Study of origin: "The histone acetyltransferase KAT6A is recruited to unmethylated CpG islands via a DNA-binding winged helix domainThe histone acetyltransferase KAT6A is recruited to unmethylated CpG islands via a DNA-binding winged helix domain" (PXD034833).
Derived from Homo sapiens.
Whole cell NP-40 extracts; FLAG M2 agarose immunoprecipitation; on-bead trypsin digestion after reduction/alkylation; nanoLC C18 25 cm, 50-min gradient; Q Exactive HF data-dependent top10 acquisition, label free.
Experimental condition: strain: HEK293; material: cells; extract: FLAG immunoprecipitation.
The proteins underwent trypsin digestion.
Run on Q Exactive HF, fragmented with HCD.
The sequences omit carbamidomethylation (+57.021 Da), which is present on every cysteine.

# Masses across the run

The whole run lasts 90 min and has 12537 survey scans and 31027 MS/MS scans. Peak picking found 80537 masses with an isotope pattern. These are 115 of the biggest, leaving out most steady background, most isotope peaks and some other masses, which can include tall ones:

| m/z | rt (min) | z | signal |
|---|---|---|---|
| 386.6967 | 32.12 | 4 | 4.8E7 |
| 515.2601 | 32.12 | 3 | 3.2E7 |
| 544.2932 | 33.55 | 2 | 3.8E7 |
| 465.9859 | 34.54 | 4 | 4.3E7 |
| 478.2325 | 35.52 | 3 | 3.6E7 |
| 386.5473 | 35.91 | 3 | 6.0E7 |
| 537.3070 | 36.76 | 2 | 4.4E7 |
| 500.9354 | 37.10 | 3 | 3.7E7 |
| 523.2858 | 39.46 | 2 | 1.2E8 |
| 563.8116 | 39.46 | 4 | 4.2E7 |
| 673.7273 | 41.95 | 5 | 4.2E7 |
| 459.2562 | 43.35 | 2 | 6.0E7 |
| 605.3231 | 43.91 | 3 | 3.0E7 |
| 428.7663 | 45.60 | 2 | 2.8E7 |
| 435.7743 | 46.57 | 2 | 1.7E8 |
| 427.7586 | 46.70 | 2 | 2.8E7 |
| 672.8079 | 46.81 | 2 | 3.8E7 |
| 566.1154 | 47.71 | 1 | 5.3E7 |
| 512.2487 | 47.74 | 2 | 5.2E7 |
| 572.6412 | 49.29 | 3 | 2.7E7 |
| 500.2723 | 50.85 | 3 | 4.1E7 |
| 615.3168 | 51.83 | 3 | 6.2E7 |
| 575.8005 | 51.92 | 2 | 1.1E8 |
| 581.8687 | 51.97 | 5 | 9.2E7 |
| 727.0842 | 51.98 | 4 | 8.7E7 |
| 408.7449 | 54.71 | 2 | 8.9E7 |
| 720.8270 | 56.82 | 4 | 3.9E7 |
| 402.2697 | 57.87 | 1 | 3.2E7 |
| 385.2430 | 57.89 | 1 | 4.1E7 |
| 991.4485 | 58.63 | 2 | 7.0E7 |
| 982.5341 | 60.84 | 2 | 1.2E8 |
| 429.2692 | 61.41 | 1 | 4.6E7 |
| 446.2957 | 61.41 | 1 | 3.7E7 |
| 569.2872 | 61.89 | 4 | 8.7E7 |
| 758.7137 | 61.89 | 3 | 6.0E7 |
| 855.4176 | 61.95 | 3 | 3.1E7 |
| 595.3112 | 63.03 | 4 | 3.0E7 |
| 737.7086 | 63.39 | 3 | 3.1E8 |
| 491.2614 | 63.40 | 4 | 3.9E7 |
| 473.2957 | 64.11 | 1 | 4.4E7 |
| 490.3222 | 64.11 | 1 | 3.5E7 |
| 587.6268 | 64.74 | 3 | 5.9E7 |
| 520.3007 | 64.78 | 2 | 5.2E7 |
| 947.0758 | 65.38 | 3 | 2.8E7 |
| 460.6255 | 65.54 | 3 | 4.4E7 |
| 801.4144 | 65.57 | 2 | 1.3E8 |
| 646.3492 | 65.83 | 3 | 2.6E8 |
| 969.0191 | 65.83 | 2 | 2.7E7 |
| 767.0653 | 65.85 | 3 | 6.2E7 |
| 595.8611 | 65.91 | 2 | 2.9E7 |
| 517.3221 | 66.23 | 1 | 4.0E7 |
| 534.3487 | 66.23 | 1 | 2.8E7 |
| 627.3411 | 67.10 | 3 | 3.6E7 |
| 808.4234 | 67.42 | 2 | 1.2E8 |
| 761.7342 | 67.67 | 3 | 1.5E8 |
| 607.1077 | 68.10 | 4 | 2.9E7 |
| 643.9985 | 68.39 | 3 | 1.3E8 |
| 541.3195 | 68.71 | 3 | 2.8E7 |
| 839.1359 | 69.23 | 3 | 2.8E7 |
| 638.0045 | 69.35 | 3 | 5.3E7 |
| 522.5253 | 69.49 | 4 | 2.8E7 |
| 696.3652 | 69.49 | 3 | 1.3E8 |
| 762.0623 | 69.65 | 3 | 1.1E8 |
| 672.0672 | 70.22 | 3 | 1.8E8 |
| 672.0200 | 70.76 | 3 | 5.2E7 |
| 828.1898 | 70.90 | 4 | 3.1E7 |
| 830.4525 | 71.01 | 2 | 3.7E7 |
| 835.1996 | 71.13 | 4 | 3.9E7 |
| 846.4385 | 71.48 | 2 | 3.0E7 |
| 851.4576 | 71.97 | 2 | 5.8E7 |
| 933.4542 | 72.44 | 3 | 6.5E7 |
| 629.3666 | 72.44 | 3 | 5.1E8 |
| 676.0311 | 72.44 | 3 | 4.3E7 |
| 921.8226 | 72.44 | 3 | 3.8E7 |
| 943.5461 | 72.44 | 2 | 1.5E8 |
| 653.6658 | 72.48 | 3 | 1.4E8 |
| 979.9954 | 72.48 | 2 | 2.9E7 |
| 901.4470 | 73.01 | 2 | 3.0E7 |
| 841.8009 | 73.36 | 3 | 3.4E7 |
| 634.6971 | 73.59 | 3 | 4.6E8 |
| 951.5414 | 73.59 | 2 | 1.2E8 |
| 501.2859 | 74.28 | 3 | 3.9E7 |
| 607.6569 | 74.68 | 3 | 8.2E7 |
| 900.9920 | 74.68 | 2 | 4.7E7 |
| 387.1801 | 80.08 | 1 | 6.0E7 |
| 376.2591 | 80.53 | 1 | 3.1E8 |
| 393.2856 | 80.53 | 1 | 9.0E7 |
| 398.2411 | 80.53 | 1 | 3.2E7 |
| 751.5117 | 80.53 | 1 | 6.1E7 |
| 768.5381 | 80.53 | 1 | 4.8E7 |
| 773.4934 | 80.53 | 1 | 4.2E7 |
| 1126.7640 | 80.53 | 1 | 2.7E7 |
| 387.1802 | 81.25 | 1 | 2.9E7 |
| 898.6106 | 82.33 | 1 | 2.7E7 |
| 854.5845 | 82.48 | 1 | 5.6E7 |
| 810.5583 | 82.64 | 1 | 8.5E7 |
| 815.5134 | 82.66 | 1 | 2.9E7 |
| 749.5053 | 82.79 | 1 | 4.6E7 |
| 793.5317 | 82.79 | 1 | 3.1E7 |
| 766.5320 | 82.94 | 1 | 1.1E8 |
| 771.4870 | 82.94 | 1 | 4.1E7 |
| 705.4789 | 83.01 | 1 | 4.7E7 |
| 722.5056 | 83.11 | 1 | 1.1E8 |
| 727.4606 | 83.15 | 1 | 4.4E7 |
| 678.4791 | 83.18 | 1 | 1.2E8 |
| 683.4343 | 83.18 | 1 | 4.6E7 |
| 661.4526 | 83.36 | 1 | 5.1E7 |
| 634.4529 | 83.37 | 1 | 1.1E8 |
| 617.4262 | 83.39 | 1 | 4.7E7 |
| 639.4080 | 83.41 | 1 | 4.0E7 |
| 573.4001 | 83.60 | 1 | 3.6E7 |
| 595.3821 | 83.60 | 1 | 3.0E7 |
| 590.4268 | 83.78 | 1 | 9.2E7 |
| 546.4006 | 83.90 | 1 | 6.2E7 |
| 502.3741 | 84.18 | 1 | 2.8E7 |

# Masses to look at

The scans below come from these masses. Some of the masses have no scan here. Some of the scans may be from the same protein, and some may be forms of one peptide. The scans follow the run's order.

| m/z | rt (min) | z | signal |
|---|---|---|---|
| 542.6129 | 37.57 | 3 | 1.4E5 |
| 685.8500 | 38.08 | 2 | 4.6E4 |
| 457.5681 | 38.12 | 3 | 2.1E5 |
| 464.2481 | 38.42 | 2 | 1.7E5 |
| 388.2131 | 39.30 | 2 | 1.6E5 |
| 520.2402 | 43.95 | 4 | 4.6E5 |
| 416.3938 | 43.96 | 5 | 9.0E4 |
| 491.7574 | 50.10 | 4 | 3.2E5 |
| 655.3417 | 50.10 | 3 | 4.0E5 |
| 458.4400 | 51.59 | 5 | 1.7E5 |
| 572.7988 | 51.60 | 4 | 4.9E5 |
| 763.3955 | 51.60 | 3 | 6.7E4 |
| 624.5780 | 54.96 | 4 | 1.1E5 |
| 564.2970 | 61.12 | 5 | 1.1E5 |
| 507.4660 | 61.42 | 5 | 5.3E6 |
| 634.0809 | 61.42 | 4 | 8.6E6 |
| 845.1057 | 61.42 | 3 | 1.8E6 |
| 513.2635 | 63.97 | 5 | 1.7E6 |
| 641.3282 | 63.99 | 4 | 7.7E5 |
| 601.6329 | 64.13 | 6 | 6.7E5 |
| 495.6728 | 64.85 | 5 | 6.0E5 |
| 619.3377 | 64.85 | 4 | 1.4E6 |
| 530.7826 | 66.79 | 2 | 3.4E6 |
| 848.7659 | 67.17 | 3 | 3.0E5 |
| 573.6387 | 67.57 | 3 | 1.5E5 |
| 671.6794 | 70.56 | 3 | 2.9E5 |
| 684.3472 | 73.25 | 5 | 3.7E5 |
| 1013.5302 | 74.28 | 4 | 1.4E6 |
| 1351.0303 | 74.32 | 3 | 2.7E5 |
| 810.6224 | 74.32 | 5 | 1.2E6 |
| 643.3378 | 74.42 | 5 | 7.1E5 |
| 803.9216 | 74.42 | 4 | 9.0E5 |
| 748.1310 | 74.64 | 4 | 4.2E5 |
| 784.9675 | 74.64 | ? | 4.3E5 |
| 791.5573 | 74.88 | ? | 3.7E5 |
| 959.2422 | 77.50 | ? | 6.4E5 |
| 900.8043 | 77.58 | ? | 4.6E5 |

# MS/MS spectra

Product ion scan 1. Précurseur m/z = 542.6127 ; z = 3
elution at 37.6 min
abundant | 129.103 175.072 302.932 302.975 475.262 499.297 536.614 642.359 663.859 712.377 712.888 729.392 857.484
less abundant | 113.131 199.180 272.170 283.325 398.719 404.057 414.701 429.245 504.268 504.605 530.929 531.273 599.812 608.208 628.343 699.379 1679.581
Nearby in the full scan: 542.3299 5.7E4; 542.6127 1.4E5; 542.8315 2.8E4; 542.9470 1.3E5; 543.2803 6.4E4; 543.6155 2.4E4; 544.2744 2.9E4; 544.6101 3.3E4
Hits:
1. DSPKDREVAEGGLPR [firm, 99%]
Source protein: Spindlin interactor and repressor of chromatin-binding protein (SPINDOC, Q9BUA3)
Assigned peaks:
- y2, 272.170
- y5, 499.297
- y6, 628.343
- y7, 699.379
- y11²⁺, 599.812
- y12²⁺, 663.859
- y13²⁺, 712.377
- y13³⁺, 475.262
- y14³⁺, 504.268
- b7²⁺, 414.701
- a2, 175.072
- p-H2O³⁺, 536.614
- y14³⁺+i, 504.605

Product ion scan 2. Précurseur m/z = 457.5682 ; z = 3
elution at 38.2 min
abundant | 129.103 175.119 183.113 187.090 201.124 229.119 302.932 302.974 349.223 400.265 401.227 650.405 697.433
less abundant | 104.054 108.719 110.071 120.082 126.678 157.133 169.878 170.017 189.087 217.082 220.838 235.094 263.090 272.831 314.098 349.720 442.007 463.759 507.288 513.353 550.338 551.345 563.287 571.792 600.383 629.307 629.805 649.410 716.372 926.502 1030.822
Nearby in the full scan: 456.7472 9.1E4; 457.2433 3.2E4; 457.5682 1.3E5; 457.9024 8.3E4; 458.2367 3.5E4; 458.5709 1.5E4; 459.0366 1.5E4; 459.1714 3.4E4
Hits:
1. LDSEDNPSLPKR [firm, 99%]
Source protein: Spindlin interactor and repressor of chromatin-binding protein (SPINDOC, Q9BUA3)
Assigned peaks:
- y1, 175.119
- y3, 400.265
- y4, 513.353
- y5, 600.383
- y6, 697.433
- y6²⁺, 349.223
- y8, 926.502
- y8²⁺, 463.759
- y10²⁺, 571.792
- y11²⁺, 629.307
- b2, 229.119
- y10-NH3²⁺, 563.287
- a2, 201.124
- y11²⁺+i, 629.805

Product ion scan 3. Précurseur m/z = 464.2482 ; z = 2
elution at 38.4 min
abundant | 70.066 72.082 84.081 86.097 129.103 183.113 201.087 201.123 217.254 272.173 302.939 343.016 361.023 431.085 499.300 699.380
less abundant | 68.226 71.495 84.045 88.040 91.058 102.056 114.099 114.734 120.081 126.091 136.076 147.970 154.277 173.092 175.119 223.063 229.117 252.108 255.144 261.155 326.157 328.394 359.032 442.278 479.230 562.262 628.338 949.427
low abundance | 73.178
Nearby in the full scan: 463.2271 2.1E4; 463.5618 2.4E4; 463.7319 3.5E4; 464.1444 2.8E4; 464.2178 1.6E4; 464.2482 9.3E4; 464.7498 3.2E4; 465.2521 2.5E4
Compared with scan 1, the neutral mass is about 698.33 Da lighter. Shared peaks include that scan's y2, y5, y6 and y7.
Hits:
1. EVAEGGLPR [firm, 99%]
Source protein: Spindlin interactor and repressor of chromatin-binding protein (SPINDOC, Q9BUA3)
Assigned peaks:
- y1, 175.119
- y2, 272.173
- y4, 442.278
- y5, 499.300
- y6, 628.338
- y7, 699.380
- b2, 229.117
- y2-NH3, 255.144
- a1, 102.056
- a2, 201.123
- int(AE-CO), 173.092
- int(AE), 201.087
- Imm-P, 70.066
- Imm-V, 72.082
- Imm-E-H2O, 84.045
- Imm-L/I, 86.097

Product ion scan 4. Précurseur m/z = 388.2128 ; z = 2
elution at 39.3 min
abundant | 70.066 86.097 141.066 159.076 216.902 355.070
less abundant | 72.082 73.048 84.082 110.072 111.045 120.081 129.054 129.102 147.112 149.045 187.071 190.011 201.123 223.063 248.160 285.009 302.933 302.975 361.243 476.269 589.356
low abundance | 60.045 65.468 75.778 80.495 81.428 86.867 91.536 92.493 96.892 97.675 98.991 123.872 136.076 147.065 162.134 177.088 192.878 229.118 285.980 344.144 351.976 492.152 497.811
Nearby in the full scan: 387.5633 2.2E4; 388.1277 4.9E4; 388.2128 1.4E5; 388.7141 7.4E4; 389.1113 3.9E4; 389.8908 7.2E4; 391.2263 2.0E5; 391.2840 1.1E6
Hits:
1. ADIDLTK [good, 90%]
2. ADLDITK [speculative, 5%]
I/L variants: identical fragment masses.
Source protein: Small ribosomal subunit protein uS13 (RPS18, P62269) (or a close relative)
Assigned peaks, assuming the first:
- y1, 147.112
- y2, 248.160
- y3, 361.243
- y4, 476.269
- y5, 589.356
- b2, 187.071
- y1-H2O, 129.102
- a2, 159.076
- int(DID), 344.144
- Imm-K-NH3, 84.082
- Imm-L/I, 86.097

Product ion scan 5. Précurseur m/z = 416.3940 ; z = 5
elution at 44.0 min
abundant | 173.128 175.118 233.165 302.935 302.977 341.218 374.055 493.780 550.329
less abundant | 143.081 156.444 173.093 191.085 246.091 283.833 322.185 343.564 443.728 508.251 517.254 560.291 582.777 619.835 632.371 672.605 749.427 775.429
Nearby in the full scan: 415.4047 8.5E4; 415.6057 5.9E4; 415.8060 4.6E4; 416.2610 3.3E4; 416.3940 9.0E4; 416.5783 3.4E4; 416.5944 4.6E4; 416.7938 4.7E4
Hits:
1. TAEHFQEAMEESKTHFR [good, 90%]
Source protein: 45 kDa calcium-binding protein (SDF4, Q9BRK5)
Assigned peaks:
- y1, 175.118
- y2, 322.185
- y4, 560.291
- y6, 775.429
- y8²⁺, 517.254
- y9²⁺, 582.777
- b2, 173.093
- y7-H2O²⁺, 443.728
- y8-H2O²⁺, 508.251

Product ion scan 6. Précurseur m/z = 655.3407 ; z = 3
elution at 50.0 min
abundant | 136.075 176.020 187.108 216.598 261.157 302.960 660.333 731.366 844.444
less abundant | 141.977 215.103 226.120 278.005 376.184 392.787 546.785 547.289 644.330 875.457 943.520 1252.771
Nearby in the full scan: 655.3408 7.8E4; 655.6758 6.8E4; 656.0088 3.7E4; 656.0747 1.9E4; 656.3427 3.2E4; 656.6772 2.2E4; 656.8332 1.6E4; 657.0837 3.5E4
Hits:
1. DVKDGKYSQVLANGLDNK [good, 90%]
Source protein: Small ribosomal subunit protein uS13 (RPS18, P62269)
Assigned peaks:
- y2, 261.157
- y3, 376.184
- y6, 660.333
- y7, 731.366
- y8, 844.444
- y9, 943.520
- y16²⁺, 875.457
- b2, 215.103
- b12-NH3²⁺, 644.330
- a2, 187.108
- Imm-Y, 136.075

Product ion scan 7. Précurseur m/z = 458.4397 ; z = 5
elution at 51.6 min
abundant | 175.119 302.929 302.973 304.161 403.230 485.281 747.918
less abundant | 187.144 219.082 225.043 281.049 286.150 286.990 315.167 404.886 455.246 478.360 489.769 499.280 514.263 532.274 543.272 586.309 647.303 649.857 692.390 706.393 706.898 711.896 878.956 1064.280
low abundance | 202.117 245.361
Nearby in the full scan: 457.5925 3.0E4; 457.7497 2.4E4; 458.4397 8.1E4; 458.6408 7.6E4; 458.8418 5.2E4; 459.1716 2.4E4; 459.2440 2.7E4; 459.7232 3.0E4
Hits:
1. KADIDLTKRAGELTEDEVER [good, 90%]
Source protein: Small ribosomal subunit protein uS13 (RPS18, P62269)
Assigned peaks:
- y1, 175.119
- y2, 304.161
- y3, 403.230
- y3²⁺, 202.117
- y4, 532.274
- y5, 647.303
- b3, 315.167
- b5, 543.272
- b12²⁺, 649.857
- b13²⁺, 706.393
- b16²⁺, 878.956
- b16³⁺, 586.309
- y2-H2O, 286.150
- y4-H2O, 514.263
- b14-H2O²⁺, 747.918
- b13²⁺+i, 706.898

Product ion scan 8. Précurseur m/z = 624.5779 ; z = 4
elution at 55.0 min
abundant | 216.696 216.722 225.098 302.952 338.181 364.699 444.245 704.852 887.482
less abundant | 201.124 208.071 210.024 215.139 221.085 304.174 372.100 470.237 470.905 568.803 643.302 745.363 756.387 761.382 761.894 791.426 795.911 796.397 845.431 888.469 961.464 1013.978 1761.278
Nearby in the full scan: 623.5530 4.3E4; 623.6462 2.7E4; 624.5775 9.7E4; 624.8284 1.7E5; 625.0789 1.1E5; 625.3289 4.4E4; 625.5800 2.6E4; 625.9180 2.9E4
Hits:
1. SHILEQHPHTLDLSPSEKSNIL [good, 90%]
Source protein: Spindlin interactor and repressor of chromatin-binding protein (SPINDOC, Q9BUA3)
Assigned peaks:
- y8, 887.482
- y8²⁺, 444.245
- b2, 225.098
- b3, 338.181
- b7, 845.431
- b12²⁺, 704.852
- b12³⁺, 470.237
- b13²⁺, 761.382
- b17²⁺, 961.464
- b14-H2O²⁺, 795.911
- b14-NH3²⁺, 796.397
- int(LS), 201.124
- int(TL), 215.139
- int(PSEKSN), 643.302

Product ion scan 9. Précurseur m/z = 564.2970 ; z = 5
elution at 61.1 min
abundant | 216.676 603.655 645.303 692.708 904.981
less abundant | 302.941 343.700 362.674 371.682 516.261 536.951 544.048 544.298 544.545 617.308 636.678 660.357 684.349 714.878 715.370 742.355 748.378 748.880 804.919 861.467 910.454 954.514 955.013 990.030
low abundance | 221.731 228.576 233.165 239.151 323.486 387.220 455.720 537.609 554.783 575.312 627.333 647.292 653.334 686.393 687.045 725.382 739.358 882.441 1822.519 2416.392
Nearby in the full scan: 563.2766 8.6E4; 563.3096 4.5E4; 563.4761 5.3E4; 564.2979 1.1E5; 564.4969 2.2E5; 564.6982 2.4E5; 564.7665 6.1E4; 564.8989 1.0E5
Hits:
1. VRMEEPPAVSLLQDWSRHPQGTKR [firm, 99%]
Source protein: Spindlin interactor and repressor of chromatin-binding protein (SPINDOC, Q9BUA3)
Assigned peaks:
- y6, 686.393
- y6²⁺, 343.700
- y11²⁺, 684.349
- y12²⁺, 748.378
- y13²⁺, 804.919
- y13³⁺, 536.951
- y14²⁺, 861.467
- y15²⁺, 904.981
- y15³⁺, 603.655
- y16²⁺, 954.514
- y16³⁺, 636.678
- y17²⁺, 990.030
- y17³⁺, 660.357
- y18³⁺, 692.708
- b3, 387.220
- b4, 516.261
- b5, 645.303
- b6, 742.355
- b6²⁺, 371.682
- b8, 910.454
- b8²⁺, 455.720
- b2-NH3, 239.151
- b6-H2O²⁺, 362.674
- a5, 617.308
- y12²⁺+i, 748.880
- y16²⁺+i, 955.013

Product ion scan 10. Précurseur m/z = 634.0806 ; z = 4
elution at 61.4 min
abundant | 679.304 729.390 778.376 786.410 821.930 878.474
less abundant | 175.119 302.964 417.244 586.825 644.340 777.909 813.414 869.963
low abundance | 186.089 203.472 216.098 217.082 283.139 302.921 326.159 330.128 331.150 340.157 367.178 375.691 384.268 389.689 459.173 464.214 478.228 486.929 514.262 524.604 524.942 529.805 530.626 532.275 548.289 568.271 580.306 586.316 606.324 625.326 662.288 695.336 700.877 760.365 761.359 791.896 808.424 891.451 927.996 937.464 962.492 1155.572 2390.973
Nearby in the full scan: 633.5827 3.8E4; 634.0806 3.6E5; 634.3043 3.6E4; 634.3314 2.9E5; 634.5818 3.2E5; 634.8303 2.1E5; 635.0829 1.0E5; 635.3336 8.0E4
Hits:
1. DGKYSQVLANGLDNKLREDLER [firm, 99%]
Source protein: Small ribosomal subunit protein uS13 (RPS18, P62269)
Assigned peaks:
- y1, 175.119
- y3, 417.244
- y4, 532.275
- y8²⁺, 529.805
- y9²⁺, 586.825
- y10²⁺, 644.340
- y11²⁺, 700.877
- y12²⁺, 729.390
- y13²⁺, 786.410
- y13³⁺, 524.604
- y14²⁺, 821.930
- y14³⁺, 548.289
- y15²⁺, 878.474
- y16²⁺, 927.996
- b4, 464.214
- b6, 679.304
- b6²⁺, 340.157
- b7, 778.376
- b7²⁺, 389.689
- b8, 891.451
- b9, 962.492
- y4-H2O, 514.262
- y13-NH3²⁺, 777.909
- y14-NH3²⁺, 813.414
- y15-NH3²⁺, 869.963
- b3-H2O, 283.139
- b6-NH3, 662.288
- b6-H2O²⁺, 331.150
- b7-H2O, 760.365
- b7-NH3, 761.359
- int(AN), 186.089
- int(SQ), 216.098
- int(YSQV), 478.228
- y13³⁺+i, 524.942

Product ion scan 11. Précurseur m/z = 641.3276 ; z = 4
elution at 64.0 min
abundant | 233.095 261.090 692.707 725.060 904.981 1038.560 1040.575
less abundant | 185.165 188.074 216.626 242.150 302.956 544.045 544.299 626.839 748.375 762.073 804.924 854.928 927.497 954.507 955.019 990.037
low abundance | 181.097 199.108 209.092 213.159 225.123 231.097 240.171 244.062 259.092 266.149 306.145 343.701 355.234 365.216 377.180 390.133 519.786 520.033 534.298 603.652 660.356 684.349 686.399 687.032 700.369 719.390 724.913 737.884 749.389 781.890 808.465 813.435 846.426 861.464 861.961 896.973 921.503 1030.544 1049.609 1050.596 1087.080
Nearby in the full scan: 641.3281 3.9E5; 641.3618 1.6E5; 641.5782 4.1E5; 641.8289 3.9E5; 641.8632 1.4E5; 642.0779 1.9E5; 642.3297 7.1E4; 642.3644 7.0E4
Relative to scan 9, the neutral mass is about 255.17 Da lighter. Recurring here: scan 9's y13²⁺, y14²⁺, y15²⁺, y15³⁺, y16²⁺, y17²⁺, y17³⁺ and y18³⁺. Moved by the same mass: that scan's b4 to 261.090 (b2 here), b5 to 390.133 (b3 here).
Hits:
1. MEEPPAVSLLQDWSRHPQGTKR [firm, 99%]
Source protein: Spindlin interactor and repressor of chromatin-binding protein (SPINDOC, Q9BUA3)
Assigned peaks:
- y6, 686.399
- y6²⁺, 343.701
- y10²⁺, 626.839
- y11²⁺, 684.349
- y12²⁺, 748.375
- y13²⁺, 804.924
- y14²⁺, 861.464
- y15²⁺, 904.981
- y15³⁺, 603.652
- y16²⁺, 954.507
- y17²⁺, 990.037
- y17³⁺, 660.356
- y18²⁺, 1038.560
- y18³⁺, 692.707
- y19²⁺, 1087.080
- y19³⁺, 725.060
- y19⁴⁺, 544.045
- b2, 261.090
- b3, 390.133
- a2, 233.095
- int(EE-CO), 231.097
- int(LQ), 242.150
- int(EE), 259.092
- int(PPA), 266.149
- int(LLQ), 355.234
- int(PPAV), 365.216
- y19⁴⁺+i, 544.299
- y14²⁺+i, 861.961

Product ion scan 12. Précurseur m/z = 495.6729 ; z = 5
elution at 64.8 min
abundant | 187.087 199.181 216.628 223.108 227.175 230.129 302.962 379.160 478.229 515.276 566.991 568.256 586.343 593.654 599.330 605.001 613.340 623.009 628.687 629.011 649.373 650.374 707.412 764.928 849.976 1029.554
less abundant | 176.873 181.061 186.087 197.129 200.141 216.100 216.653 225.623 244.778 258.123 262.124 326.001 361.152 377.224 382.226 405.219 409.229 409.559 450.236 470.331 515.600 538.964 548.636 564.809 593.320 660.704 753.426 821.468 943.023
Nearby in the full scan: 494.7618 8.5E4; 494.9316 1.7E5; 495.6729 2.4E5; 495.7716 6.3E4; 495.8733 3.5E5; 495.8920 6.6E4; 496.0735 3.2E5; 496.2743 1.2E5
Hits:
1. YSQVLANGLDNKLREDLERLK [good, 90%]
Source protein: Small ribosomal subunit protein uS13 (RPS18, P62269)
Assigned peaks:
- y9²⁺, 586.343
- y11²⁺, 707.412
- y12²⁺, 764.928
- y13²⁺, 821.468
- y14²⁺, 849.976
- y14³⁺, 566.991
- y15³⁺, 605.001
- y16³⁺, 628.687
- b3, 379.160
- b4, 478.229
- y3-NH3²⁺, 200.141
- b3-H2O, 361.152
- a2, 223.108
- a4, 450.236

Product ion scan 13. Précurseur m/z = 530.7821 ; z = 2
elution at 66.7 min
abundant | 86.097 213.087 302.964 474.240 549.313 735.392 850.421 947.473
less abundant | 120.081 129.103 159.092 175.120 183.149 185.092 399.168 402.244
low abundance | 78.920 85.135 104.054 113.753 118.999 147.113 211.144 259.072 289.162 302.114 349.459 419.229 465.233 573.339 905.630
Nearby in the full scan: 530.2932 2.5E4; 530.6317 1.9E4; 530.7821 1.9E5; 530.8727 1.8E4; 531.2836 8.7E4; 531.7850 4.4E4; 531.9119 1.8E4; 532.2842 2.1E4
Hits:
1. IPDWFLNR [firm, 99%]
Source protein: Small ribosomal subunit protein uS13 (RPS18, P62269)
Assigned peaks:
- y1, 175.120
- y2, 289.162
- y3, 402.244
- y4, 549.313
- y5, 735.392
- y6, 850.421
- y7, 947.473
- y7²⁺, 474.240
- b2, 211.144
- y7-H2O²⁺, 465.233
- a2, 183.149
- int(PD-CO), 185.092
- int(PD), 213.087
- int(DW), 302.114
- int(PDW), 399.168
- Imm-L/I, 86.097
- Imm-F, 120.081
- Imm-W, 159.092

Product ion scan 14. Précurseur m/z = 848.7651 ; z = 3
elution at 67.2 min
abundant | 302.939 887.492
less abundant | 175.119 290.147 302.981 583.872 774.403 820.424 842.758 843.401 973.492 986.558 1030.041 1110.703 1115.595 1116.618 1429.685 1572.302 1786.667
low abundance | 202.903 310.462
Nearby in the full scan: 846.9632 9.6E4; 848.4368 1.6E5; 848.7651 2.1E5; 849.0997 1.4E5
Hits:
1. LNEELKVDEETQ(deam)EVLENLKDR [tentative, 45%]
2. LNEELKVDEETQEVLENLKDR picked at isotope +1 [speculative, 35%]
3. none of these [speculative, 20%]
The extra dalton could be deamidation or an isotope peak.
Source protein: 45 kDa calcium-binding protein (SDF4, Q9BRK5), if the peptide is right
Assigned peaks, assuming the first:
- y1, 175.119
- y2, 290.147
- y6, 774.403
- y7, 887.492
- y8, 986.558
- y9, 1115.595
- y16²⁺, 973.492
- y17²⁺, 1030.041
- b12, 1429.685
- p-H2O³⁺, 842.758

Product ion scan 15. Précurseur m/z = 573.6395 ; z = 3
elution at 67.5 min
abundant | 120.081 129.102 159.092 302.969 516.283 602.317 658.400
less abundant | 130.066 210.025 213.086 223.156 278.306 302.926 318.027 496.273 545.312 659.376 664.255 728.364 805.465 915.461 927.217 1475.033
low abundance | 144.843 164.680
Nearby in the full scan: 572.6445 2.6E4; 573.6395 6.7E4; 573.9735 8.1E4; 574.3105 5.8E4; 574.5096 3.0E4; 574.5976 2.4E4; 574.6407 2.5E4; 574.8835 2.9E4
Hits:
1. (pyro)-QYKIPDWFLNRQK [good, 90%]
Source protein: Small ribosomal subunit protein uS13 (RPS18, P62269)
Assigned peaks:
- y4, 545.312
- y5, 658.400
- y6, 805.465
- y7²⁺, 496.273
- y9²⁺, 602.317
- b4, 516.283
- b6, 728.364
- y1-H2O, 129.102
- int(PD), 213.086
- Imm-F, 120.081
- Imm-W, 159.092

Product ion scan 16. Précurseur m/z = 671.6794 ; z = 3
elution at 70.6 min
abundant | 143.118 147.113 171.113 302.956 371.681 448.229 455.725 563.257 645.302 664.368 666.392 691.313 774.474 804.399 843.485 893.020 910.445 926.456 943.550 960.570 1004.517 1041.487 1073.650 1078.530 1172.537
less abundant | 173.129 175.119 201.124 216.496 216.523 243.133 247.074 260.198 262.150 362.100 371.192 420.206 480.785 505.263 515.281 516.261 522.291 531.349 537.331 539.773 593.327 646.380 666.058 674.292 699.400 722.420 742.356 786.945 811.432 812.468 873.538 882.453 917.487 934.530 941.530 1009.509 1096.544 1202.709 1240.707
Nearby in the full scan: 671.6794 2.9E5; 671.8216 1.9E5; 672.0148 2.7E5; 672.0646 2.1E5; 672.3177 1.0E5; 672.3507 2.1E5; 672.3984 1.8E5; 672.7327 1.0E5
Against scan 9, this peptide measures about 804.43 Da lighter. Shared peaks include that scan's b4, b5, b6, b6²⁺, b8 and b8²⁺.
Hits:
1. VRMEEPPAVSLLQDWSR [firm, 99%]
Source protein: Spindlin interactor and repressor of chromatin-binding protein (SPINDOC, Q9BUA3)
Assigned peaks:
- y1, 175.119
- y2, 262.150
- y3, 448.229
- y4, 563.257
- y5, 691.313
- y6, 804.399
- y7, 917.487
- y8, 1004.517
- b4, 516.261
- b5, 645.302
- b6, 742.356
- b6²⁺, 371.681
- b7²⁺, 420.206
- b8, 910.445
- b8²⁺, 455.725
- b9, 1009.509
- b9²⁺, 505.263
- b10, 1096.544
- y5-NH3, 674.292
- b10-H2O, 1078.530
- b10-H2O²⁺, 539.773
- a8, 882.453
Likely co-fragmented peptide: KTVLEQLELSVKDGTILK [z=3] - y1 147.113, y2 260.198, y5 531.349, y6 646.380, b6 699.400, y7 774.474, y8 873.538, b8 941.530, y9 960.570, y10 1073.650, b11 1240.707

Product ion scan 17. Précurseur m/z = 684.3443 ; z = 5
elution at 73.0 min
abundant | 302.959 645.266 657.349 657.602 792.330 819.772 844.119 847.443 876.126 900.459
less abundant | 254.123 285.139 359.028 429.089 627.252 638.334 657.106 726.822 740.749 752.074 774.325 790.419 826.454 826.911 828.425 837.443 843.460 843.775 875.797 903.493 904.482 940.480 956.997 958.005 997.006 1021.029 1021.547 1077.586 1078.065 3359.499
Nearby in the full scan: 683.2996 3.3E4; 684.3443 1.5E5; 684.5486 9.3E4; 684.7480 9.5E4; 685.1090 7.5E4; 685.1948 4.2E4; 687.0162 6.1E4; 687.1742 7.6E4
Hits:
1. HFTDGSFPAGFVLQLFSHTQLRGPDSKDSPK picked at isotope +1 [fair, 70%]
2. HFTDGSFPAGFVLQ(deam)LFSHTQLRGPDSKDSPK [speculative, 10%]
3. none of these [speculative, 20%]
The extra dalton could be deamidation or an isotope peak.
Source protein: Spindlin interactor and repressor of chromatin-binding protein (SPINDOC, Q9BUA3)
Assigned peaks, assuming the first:
- y15²⁺, 826.911
- y16²⁺, 900.459
- y17²⁺, 956.997
- y17³⁺, 638.334
- y18²⁺, 1021.029
- y19²⁺, 1077.586
- y22³⁺, 819.772
- y23³⁺, 843.460
- y24³⁺, 875.797
- b2, 285.139
- b6, 645.266
- b7, 792.330
- b6-H2O, 627.252
- b7-H2O, 774.325
- y24³⁺+i, 876.126

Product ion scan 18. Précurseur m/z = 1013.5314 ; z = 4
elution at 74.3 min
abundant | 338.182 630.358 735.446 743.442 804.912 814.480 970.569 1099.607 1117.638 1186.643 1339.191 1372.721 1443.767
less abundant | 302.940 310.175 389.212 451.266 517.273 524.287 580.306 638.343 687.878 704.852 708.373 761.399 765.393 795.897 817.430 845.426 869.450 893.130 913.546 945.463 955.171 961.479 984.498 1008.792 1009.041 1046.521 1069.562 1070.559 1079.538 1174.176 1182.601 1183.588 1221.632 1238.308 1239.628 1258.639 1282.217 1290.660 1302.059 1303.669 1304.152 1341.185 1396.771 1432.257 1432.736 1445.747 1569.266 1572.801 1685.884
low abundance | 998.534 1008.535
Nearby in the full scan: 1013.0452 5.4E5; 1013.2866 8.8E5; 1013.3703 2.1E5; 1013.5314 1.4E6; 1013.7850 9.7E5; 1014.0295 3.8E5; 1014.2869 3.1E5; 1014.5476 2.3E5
Hits:
1. SHILEQHPHTLDLSPSEKSNILEAWSEGVALLQDVR picked at isotope +2 [fair, 75%]
2. SHILEQHPHTLDLSPSEKSN(deam)ILEAWSEGVALLQDVR picked at isotope +1 [speculative, 10%]
The extra dalton could be deamidation or an isotope peak.
Source protein: Spindlin interactor and repressor of chromatin-binding protein (SPINDOC, Q9BUA3)
Assigned peaks, assuming the first:
- y3, 389.212
- y4, 517.273
- y5, 630.358
- y6, 743.442
- y7, 814.480
- y8, 913.546
- y9, 970.569
- y10, 1099.607
- y11, 1186.643
- y12, 1372.721
- y13, 1443.767
- y14, 1572.801
- y15, 1685.884
- b3, 338.182
- b4, 451.266
- b5, 580.306
- b6, 708.373
- b7, 845.426
- b9, 1079.538
- b12²⁺, 704.852
- b13²⁺, 761.399
- b14²⁺, 804.912
- b17²⁺, 961.479
- b21²⁺, 1182.601
- b23²⁺, 1303.669
- b23³⁺, 869.450
- b24²⁺, 1339.191
- b24³⁺, 893.130
- b14-H2O²⁺, 795.897
- a7, 817.430

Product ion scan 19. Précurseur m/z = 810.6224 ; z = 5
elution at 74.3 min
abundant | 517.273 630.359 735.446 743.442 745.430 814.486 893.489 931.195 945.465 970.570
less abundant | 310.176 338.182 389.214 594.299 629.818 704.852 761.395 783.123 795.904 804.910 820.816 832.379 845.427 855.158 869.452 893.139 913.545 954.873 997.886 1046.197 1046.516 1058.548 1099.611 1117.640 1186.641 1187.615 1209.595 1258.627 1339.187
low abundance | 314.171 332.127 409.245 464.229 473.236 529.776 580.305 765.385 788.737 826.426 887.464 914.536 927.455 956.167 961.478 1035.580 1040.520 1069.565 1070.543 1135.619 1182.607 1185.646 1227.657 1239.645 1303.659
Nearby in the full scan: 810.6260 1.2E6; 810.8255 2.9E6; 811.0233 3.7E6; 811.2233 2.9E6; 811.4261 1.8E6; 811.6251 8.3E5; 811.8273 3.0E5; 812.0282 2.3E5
Against scan 8, this peptide measures about 1553.79 Da heavier. Shared peaks include scan 8's b3, b7, b12²⁺, b13²⁺ and b17²⁺.
Hits:
1. SHILEQHPHTLDLSPSEKSNILEAWSEGVALLQDVR [firm, 99%]
Source protein: Spindlin interactor and repressor of chromatin-binding protein (SPINDOC, Q9BUA3)
Assigned peaks:
- y3, 389.214
- y4, 517.273
- y5, 630.359
- y6, 743.442
- y7, 814.486
- y8, 913.545
- y9, 970.570
- y10, 1099.611
- y11, 1186.641
- b3, 338.182
- b5, 580.305
- b7, 845.427
- b12²⁺, 704.852
- b13²⁺, 761.395
- b14²⁺, 804.910
- b17²⁺, 961.478
- b21²⁺, 1182.607
- b21³⁺, 788.737
- b22³⁺, 826.426
- b23²⁺, 1303.659
- b23³⁺, 869.452
- b24²⁺, 1339.187
- b24³⁺, 893.139
- b28³⁺, 1046.197
- b14-H2O²⁺, 795.904
- int(LEA), 314.171

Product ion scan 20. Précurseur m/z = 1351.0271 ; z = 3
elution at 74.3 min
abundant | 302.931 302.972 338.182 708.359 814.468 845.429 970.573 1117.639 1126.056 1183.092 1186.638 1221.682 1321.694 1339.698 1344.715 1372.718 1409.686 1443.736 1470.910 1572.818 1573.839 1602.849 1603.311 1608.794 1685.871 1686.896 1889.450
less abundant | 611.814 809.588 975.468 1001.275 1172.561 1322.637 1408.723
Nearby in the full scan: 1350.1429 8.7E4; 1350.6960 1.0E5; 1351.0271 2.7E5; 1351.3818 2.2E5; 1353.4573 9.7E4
Hits:
1. SHILEQHPHTLDLSPSEKSN(deam)ILEAWSEGVALLQDVR picked at isotope +1 [fair, 75%]
2. SHILEQHPHTLDLSPSEKSNILEAWSEGVALLQDVR picked at isotope +2 [speculative, 15%]
The extra dalton could be deamidation or an isotope peak.
Source protein: Spindlin interactor and repressor of chromatin-binding protein (SPINDOC, Q9BUA3)
Assigned peaks, assuming the first:
- y7, 814.468
- y9, 970.573
- y11, 1186.638
- y12, 1372.718
- y13, 1443.736
- y14, 1572.818
- y15, 1685.871
- y24²⁺, 1321.694
- y29²⁺, 1603.311
- b3, 338.182
- b6, 708.359
- b7, 845.429
- b12, 1408.723
- b14, 1608.794
- b21²⁺, 1183.092
- b24²⁺, 1339.698

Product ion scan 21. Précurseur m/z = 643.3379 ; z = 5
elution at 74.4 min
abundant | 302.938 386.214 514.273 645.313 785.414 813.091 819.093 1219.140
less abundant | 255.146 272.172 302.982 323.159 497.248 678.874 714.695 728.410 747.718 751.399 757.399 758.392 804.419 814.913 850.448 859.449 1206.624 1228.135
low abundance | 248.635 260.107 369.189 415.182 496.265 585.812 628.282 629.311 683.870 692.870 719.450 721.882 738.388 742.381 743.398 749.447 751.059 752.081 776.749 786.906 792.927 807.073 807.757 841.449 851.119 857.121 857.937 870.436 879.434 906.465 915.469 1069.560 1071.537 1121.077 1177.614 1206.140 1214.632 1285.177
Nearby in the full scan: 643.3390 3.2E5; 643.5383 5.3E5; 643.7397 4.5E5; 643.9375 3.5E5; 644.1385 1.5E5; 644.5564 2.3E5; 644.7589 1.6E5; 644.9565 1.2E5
Hits:
1. ADIDLTKRAGELTEDEVERVITIMQNPR [firm, 99%]
Source protein: Small ribosomal subunit protein uS13 (RPS18, P62269)
Assigned peaks:
- y2, 272.172
- y3, 386.214
- y4, 514.273
- y5, 645.313
- y5²⁺, 323.159
- y6, 758.392
- y7, 859.449
- y11²⁺, 678.874
- y12²⁺, 728.410
- y13²⁺, 792.927
- y14²⁺, 850.448
- b4, 415.182
- b6, 629.311
- b7, 757.399
- b11²⁺, 585.812
- b13²⁺, 692.870
- b15²⁺, 814.913
- b16²⁺, 879.434
- b19²⁺, 1071.537
- b19³⁺, 714.695
- b20²⁺, 1121.077
- b20³⁺, 747.718
- b21²⁺, 1177.614
- b21³⁺, 785.414
- b22²⁺, 1228.135
- b22³⁺, 819.093
- y2-NH3, 255.146
- y3-NH3, 369.189
- y4-H2O, 496.265
- y4-NH3, 497.248
- y5-NH3, 628.282
- y7-H2O, 841.449
- y15-NH3²⁺, 906.465
- b13-H2O²⁺, 683.870
- b16-H2O²⁺, 870.436
- b22-H2O²⁺, 1219.140
- int(MQ), 260.107

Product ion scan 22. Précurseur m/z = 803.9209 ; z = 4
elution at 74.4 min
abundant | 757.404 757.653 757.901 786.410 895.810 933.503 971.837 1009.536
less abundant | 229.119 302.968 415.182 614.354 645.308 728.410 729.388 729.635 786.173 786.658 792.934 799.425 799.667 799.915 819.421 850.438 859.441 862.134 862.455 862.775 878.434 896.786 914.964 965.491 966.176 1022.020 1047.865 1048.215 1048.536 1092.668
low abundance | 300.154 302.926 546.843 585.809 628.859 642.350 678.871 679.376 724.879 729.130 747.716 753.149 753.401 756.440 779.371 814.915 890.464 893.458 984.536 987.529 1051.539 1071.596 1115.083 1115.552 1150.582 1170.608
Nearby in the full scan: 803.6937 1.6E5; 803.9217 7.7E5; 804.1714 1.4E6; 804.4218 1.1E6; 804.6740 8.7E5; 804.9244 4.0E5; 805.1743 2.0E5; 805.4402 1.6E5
Same neutral mass as scan 21, in a different charge state and at about the same time. Shared peaks include that scan's b15²⁺, b20³⁺, y5, y7, y11²⁺, y12²⁺, y13²⁺ and y14²⁺.
Hits:
1. ADIDLTKRAGELTEDEVERVITIMQNPR [firm, 99%]
Source protein: Small ribosomal subunit protein uS13 (RPS18, P62269)
Assigned peaks:
- y5, 645.308
- y7, 859.441
- y9, 1071.596
- y10²⁺, 614.354
- y11²⁺, 678.871
- y12²⁺, 728.410
- y13²⁺, 792.934
- y14²⁺, 850.438
- y15²⁺, 914.964
- y16²⁺, 965.491
- y17²⁺, 1022.020
- y19²⁺, 1115.083
- y20²⁺, 1150.582
- y21³⁺, 819.421
- y22³⁺, 862.134
- y23³⁺, 895.810
- y24³⁺, 933.503
- y25³⁺, 971.837
- y25⁴⁺, 729.130
- y26³⁺, 1009.536
- y27³⁺, 1047.865
- b3, 300.154
- b4, 415.182
- b7, 757.404
- b9, 984.536
- b11, 1170.608
- b11²⁺, 585.809
- b12²⁺, 642.350
- b15²⁺, 814.915
- b20³⁺, 747.716
- p-H2O⁴⁺, 799.425
- p-NH3⁴⁺, 799.667
- int(DI), 229.119
- y11²⁺+i, 679.376
- p-NH3⁴⁺+i, 799.915

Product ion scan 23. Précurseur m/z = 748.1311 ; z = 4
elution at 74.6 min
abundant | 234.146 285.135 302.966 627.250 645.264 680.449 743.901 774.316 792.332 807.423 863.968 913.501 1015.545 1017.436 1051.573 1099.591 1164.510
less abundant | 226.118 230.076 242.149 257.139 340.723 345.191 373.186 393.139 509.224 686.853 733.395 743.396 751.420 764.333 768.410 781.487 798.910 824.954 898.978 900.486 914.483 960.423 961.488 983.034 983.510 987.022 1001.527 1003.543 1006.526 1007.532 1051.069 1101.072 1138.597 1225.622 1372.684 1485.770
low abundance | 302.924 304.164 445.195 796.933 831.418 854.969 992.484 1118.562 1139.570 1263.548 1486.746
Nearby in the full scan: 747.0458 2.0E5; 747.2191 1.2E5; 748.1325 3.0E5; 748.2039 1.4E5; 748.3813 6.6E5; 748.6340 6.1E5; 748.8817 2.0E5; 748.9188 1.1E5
Hits:
1. HFTDGSFPAGFVLQLFSHTQLRGPDSK [firm, 99%]
Source protein: Spindlin interactor and repressor of chromatin-binding protein (SPINDOC, Q9BUA3)
Assigned peaks:
- y2, 234.146
- y8, 900.486
- y9, 1001.527
- y10, 1138.597
- y11, 1225.622
- y12, 1372.684
- y12²⁺, 686.853
- y13, 1485.770
- y13²⁺, 743.396
- y14²⁺, 807.423
- y15²⁺, 863.968
- y16²⁺, 913.501
- y17²⁺, 987.022
- y18²⁺, 1015.545
- y19²⁺, 1051.069
- y20²⁺, 1099.591
- y20³⁺, 733.395
- b2, 285.135
- b6, 645.264
- b7, 792.332
- b8²⁺, 445.195
- b9, 960.423
- b10, 1017.436
- b10²⁺, 509.224
- b11, 1164.510
- y14-NH3²⁺, 798.910
- y15-H2O²⁺, 854.969
- y18-H2O²⁺, 1006.526
- b6-H2O, 627.250
- b7-H2O, 774.316
- a2, 257.139
- a7, 764.333
- int(PAG), 226.118
- int(LQ), 242.149
- int(GFV), 304.164
- int(FPAG), 373.186
- y13²⁺+i, 743.901
- y19²⁺+i, 1051.573

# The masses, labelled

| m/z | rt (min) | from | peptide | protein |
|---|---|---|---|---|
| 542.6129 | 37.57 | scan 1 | DSPKDREVAEGGLPR | SPINDOC |
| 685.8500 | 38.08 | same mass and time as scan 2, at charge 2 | LDSEDNPSLPKR | SPINDOC |
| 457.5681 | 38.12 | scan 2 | LDSEDNPSLPKR | SPINDOC |
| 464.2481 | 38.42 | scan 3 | EVAEGGLPR | SPINDOC |
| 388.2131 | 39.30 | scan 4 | ADIDLTK | RPS18 (or a close relative) |
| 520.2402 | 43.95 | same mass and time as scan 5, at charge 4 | TAEHFQEAMEESKTHFR | SDF4 |
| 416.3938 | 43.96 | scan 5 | TAEHFQEAMEESKTHFR | SDF4 |
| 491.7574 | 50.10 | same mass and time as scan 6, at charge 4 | DVKDGKYSQVLANGLDNK | RPS18 |
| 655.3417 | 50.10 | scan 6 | DVKDGKYSQVLANGLDNK | RPS18 |
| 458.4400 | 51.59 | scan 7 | KADIDLTKRAGELTEDEVER | RPS18 |
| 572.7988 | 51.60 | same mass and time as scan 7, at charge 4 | KADIDLTKRAGELTEDEVER | RPS18 |
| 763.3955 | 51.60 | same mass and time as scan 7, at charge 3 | KADIDLTKRAGELTEDEVER | RPS18 |
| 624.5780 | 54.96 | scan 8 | SHILEQHPHTLDLSPSEKSNIL | SPINDOC |
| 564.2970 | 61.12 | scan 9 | VRMEEPPAVSLLQDWSRHPQGTKR | SPINDOC |
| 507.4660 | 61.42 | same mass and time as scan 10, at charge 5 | DGKYSQVLANGLDNKLREDLER | RPS18 |
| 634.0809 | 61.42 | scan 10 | DGKYSQVLANGLDNKLREDLER | RPS18 |
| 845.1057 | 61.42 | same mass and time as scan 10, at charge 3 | DGKYSQVLANGLDNKLREDLER | RPS18 |
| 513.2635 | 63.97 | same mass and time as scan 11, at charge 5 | MEEPPAVSLLQDWSRHPQGTKR | SPINDOC |
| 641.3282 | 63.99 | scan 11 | MEEPPAVSLLQDWSRHPQGTKR | SPINDOC |
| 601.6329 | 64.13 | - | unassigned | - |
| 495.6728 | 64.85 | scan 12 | YSQVLANGLDNKLREDLERLK | RPS18 |
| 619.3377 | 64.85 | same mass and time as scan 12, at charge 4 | YSQVLANGLDNKLREDLERLK | RPS18 |
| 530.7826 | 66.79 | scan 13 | IPDWFLNR | RPS18 |
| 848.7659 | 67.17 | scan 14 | LNEELKVDEETQ(deam)EVLENLKDR (only a guess) | SDF4, if the peptide is right |
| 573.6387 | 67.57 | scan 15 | (pyro)-QYKIPDWFLNRQK | RPS18 |
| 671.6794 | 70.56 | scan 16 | VRMEEPPAVSLLQDWSR | SPINDOC |
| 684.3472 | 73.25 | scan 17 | HFTDGSFPAGFVLQLFSHTQLRGPDSKDSPK picked at isotope +1 (uncertain) | SPINDOC |
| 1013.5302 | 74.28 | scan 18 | SHILEQHPHTLDLSPSEKSNILEAWSEGVALLQDVR picked at isotope +2 (uncertain) | SPINDOC |
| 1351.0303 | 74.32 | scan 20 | SHILEQHPHTLDLSPSEKSN(deam)ILEAWSEGVALLQDVR picked at isotope +1 (uncertain) | SPINDOC |
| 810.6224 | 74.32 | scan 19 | SHILEQHPHTLDLSPSEKSNILEAWSEGVALLQDVR | SPINDOC |
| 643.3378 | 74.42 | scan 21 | ADIDLTKRAGELTEDEVERVITIMQNPR | RPS18 |
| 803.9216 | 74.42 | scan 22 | ADIDLTKRAGELTEDEVERVITIMQNPR | RPS18 |
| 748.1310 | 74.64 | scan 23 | HFTDGSFPAGFVLQLFSHTQLRGPDSK | SPINDOC |
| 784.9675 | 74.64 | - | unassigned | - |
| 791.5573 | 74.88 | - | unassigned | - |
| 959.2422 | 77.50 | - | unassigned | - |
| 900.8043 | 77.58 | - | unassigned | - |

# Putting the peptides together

- Scans 1, 2, 3, 8, 9, 11, 16, 17, 18, 19, 20 and 23: 10 peptides of Spindlin interactor and repressor of chromatin-binding protein (SPINDOC, Q9BUA3). These scans cover residues 108-143, 179-190, 264-305 and 328-351 of its 381 residues.
- Scans 4, 6, 7, 10, 12, 13, 15, 21 and 22: 8 peptides of Small ribosomal subunit protein uS13 (RPS18, P62269). These scans cover residues 47-115 of its 152 residues. 1 of the peptides could also come from a close relative.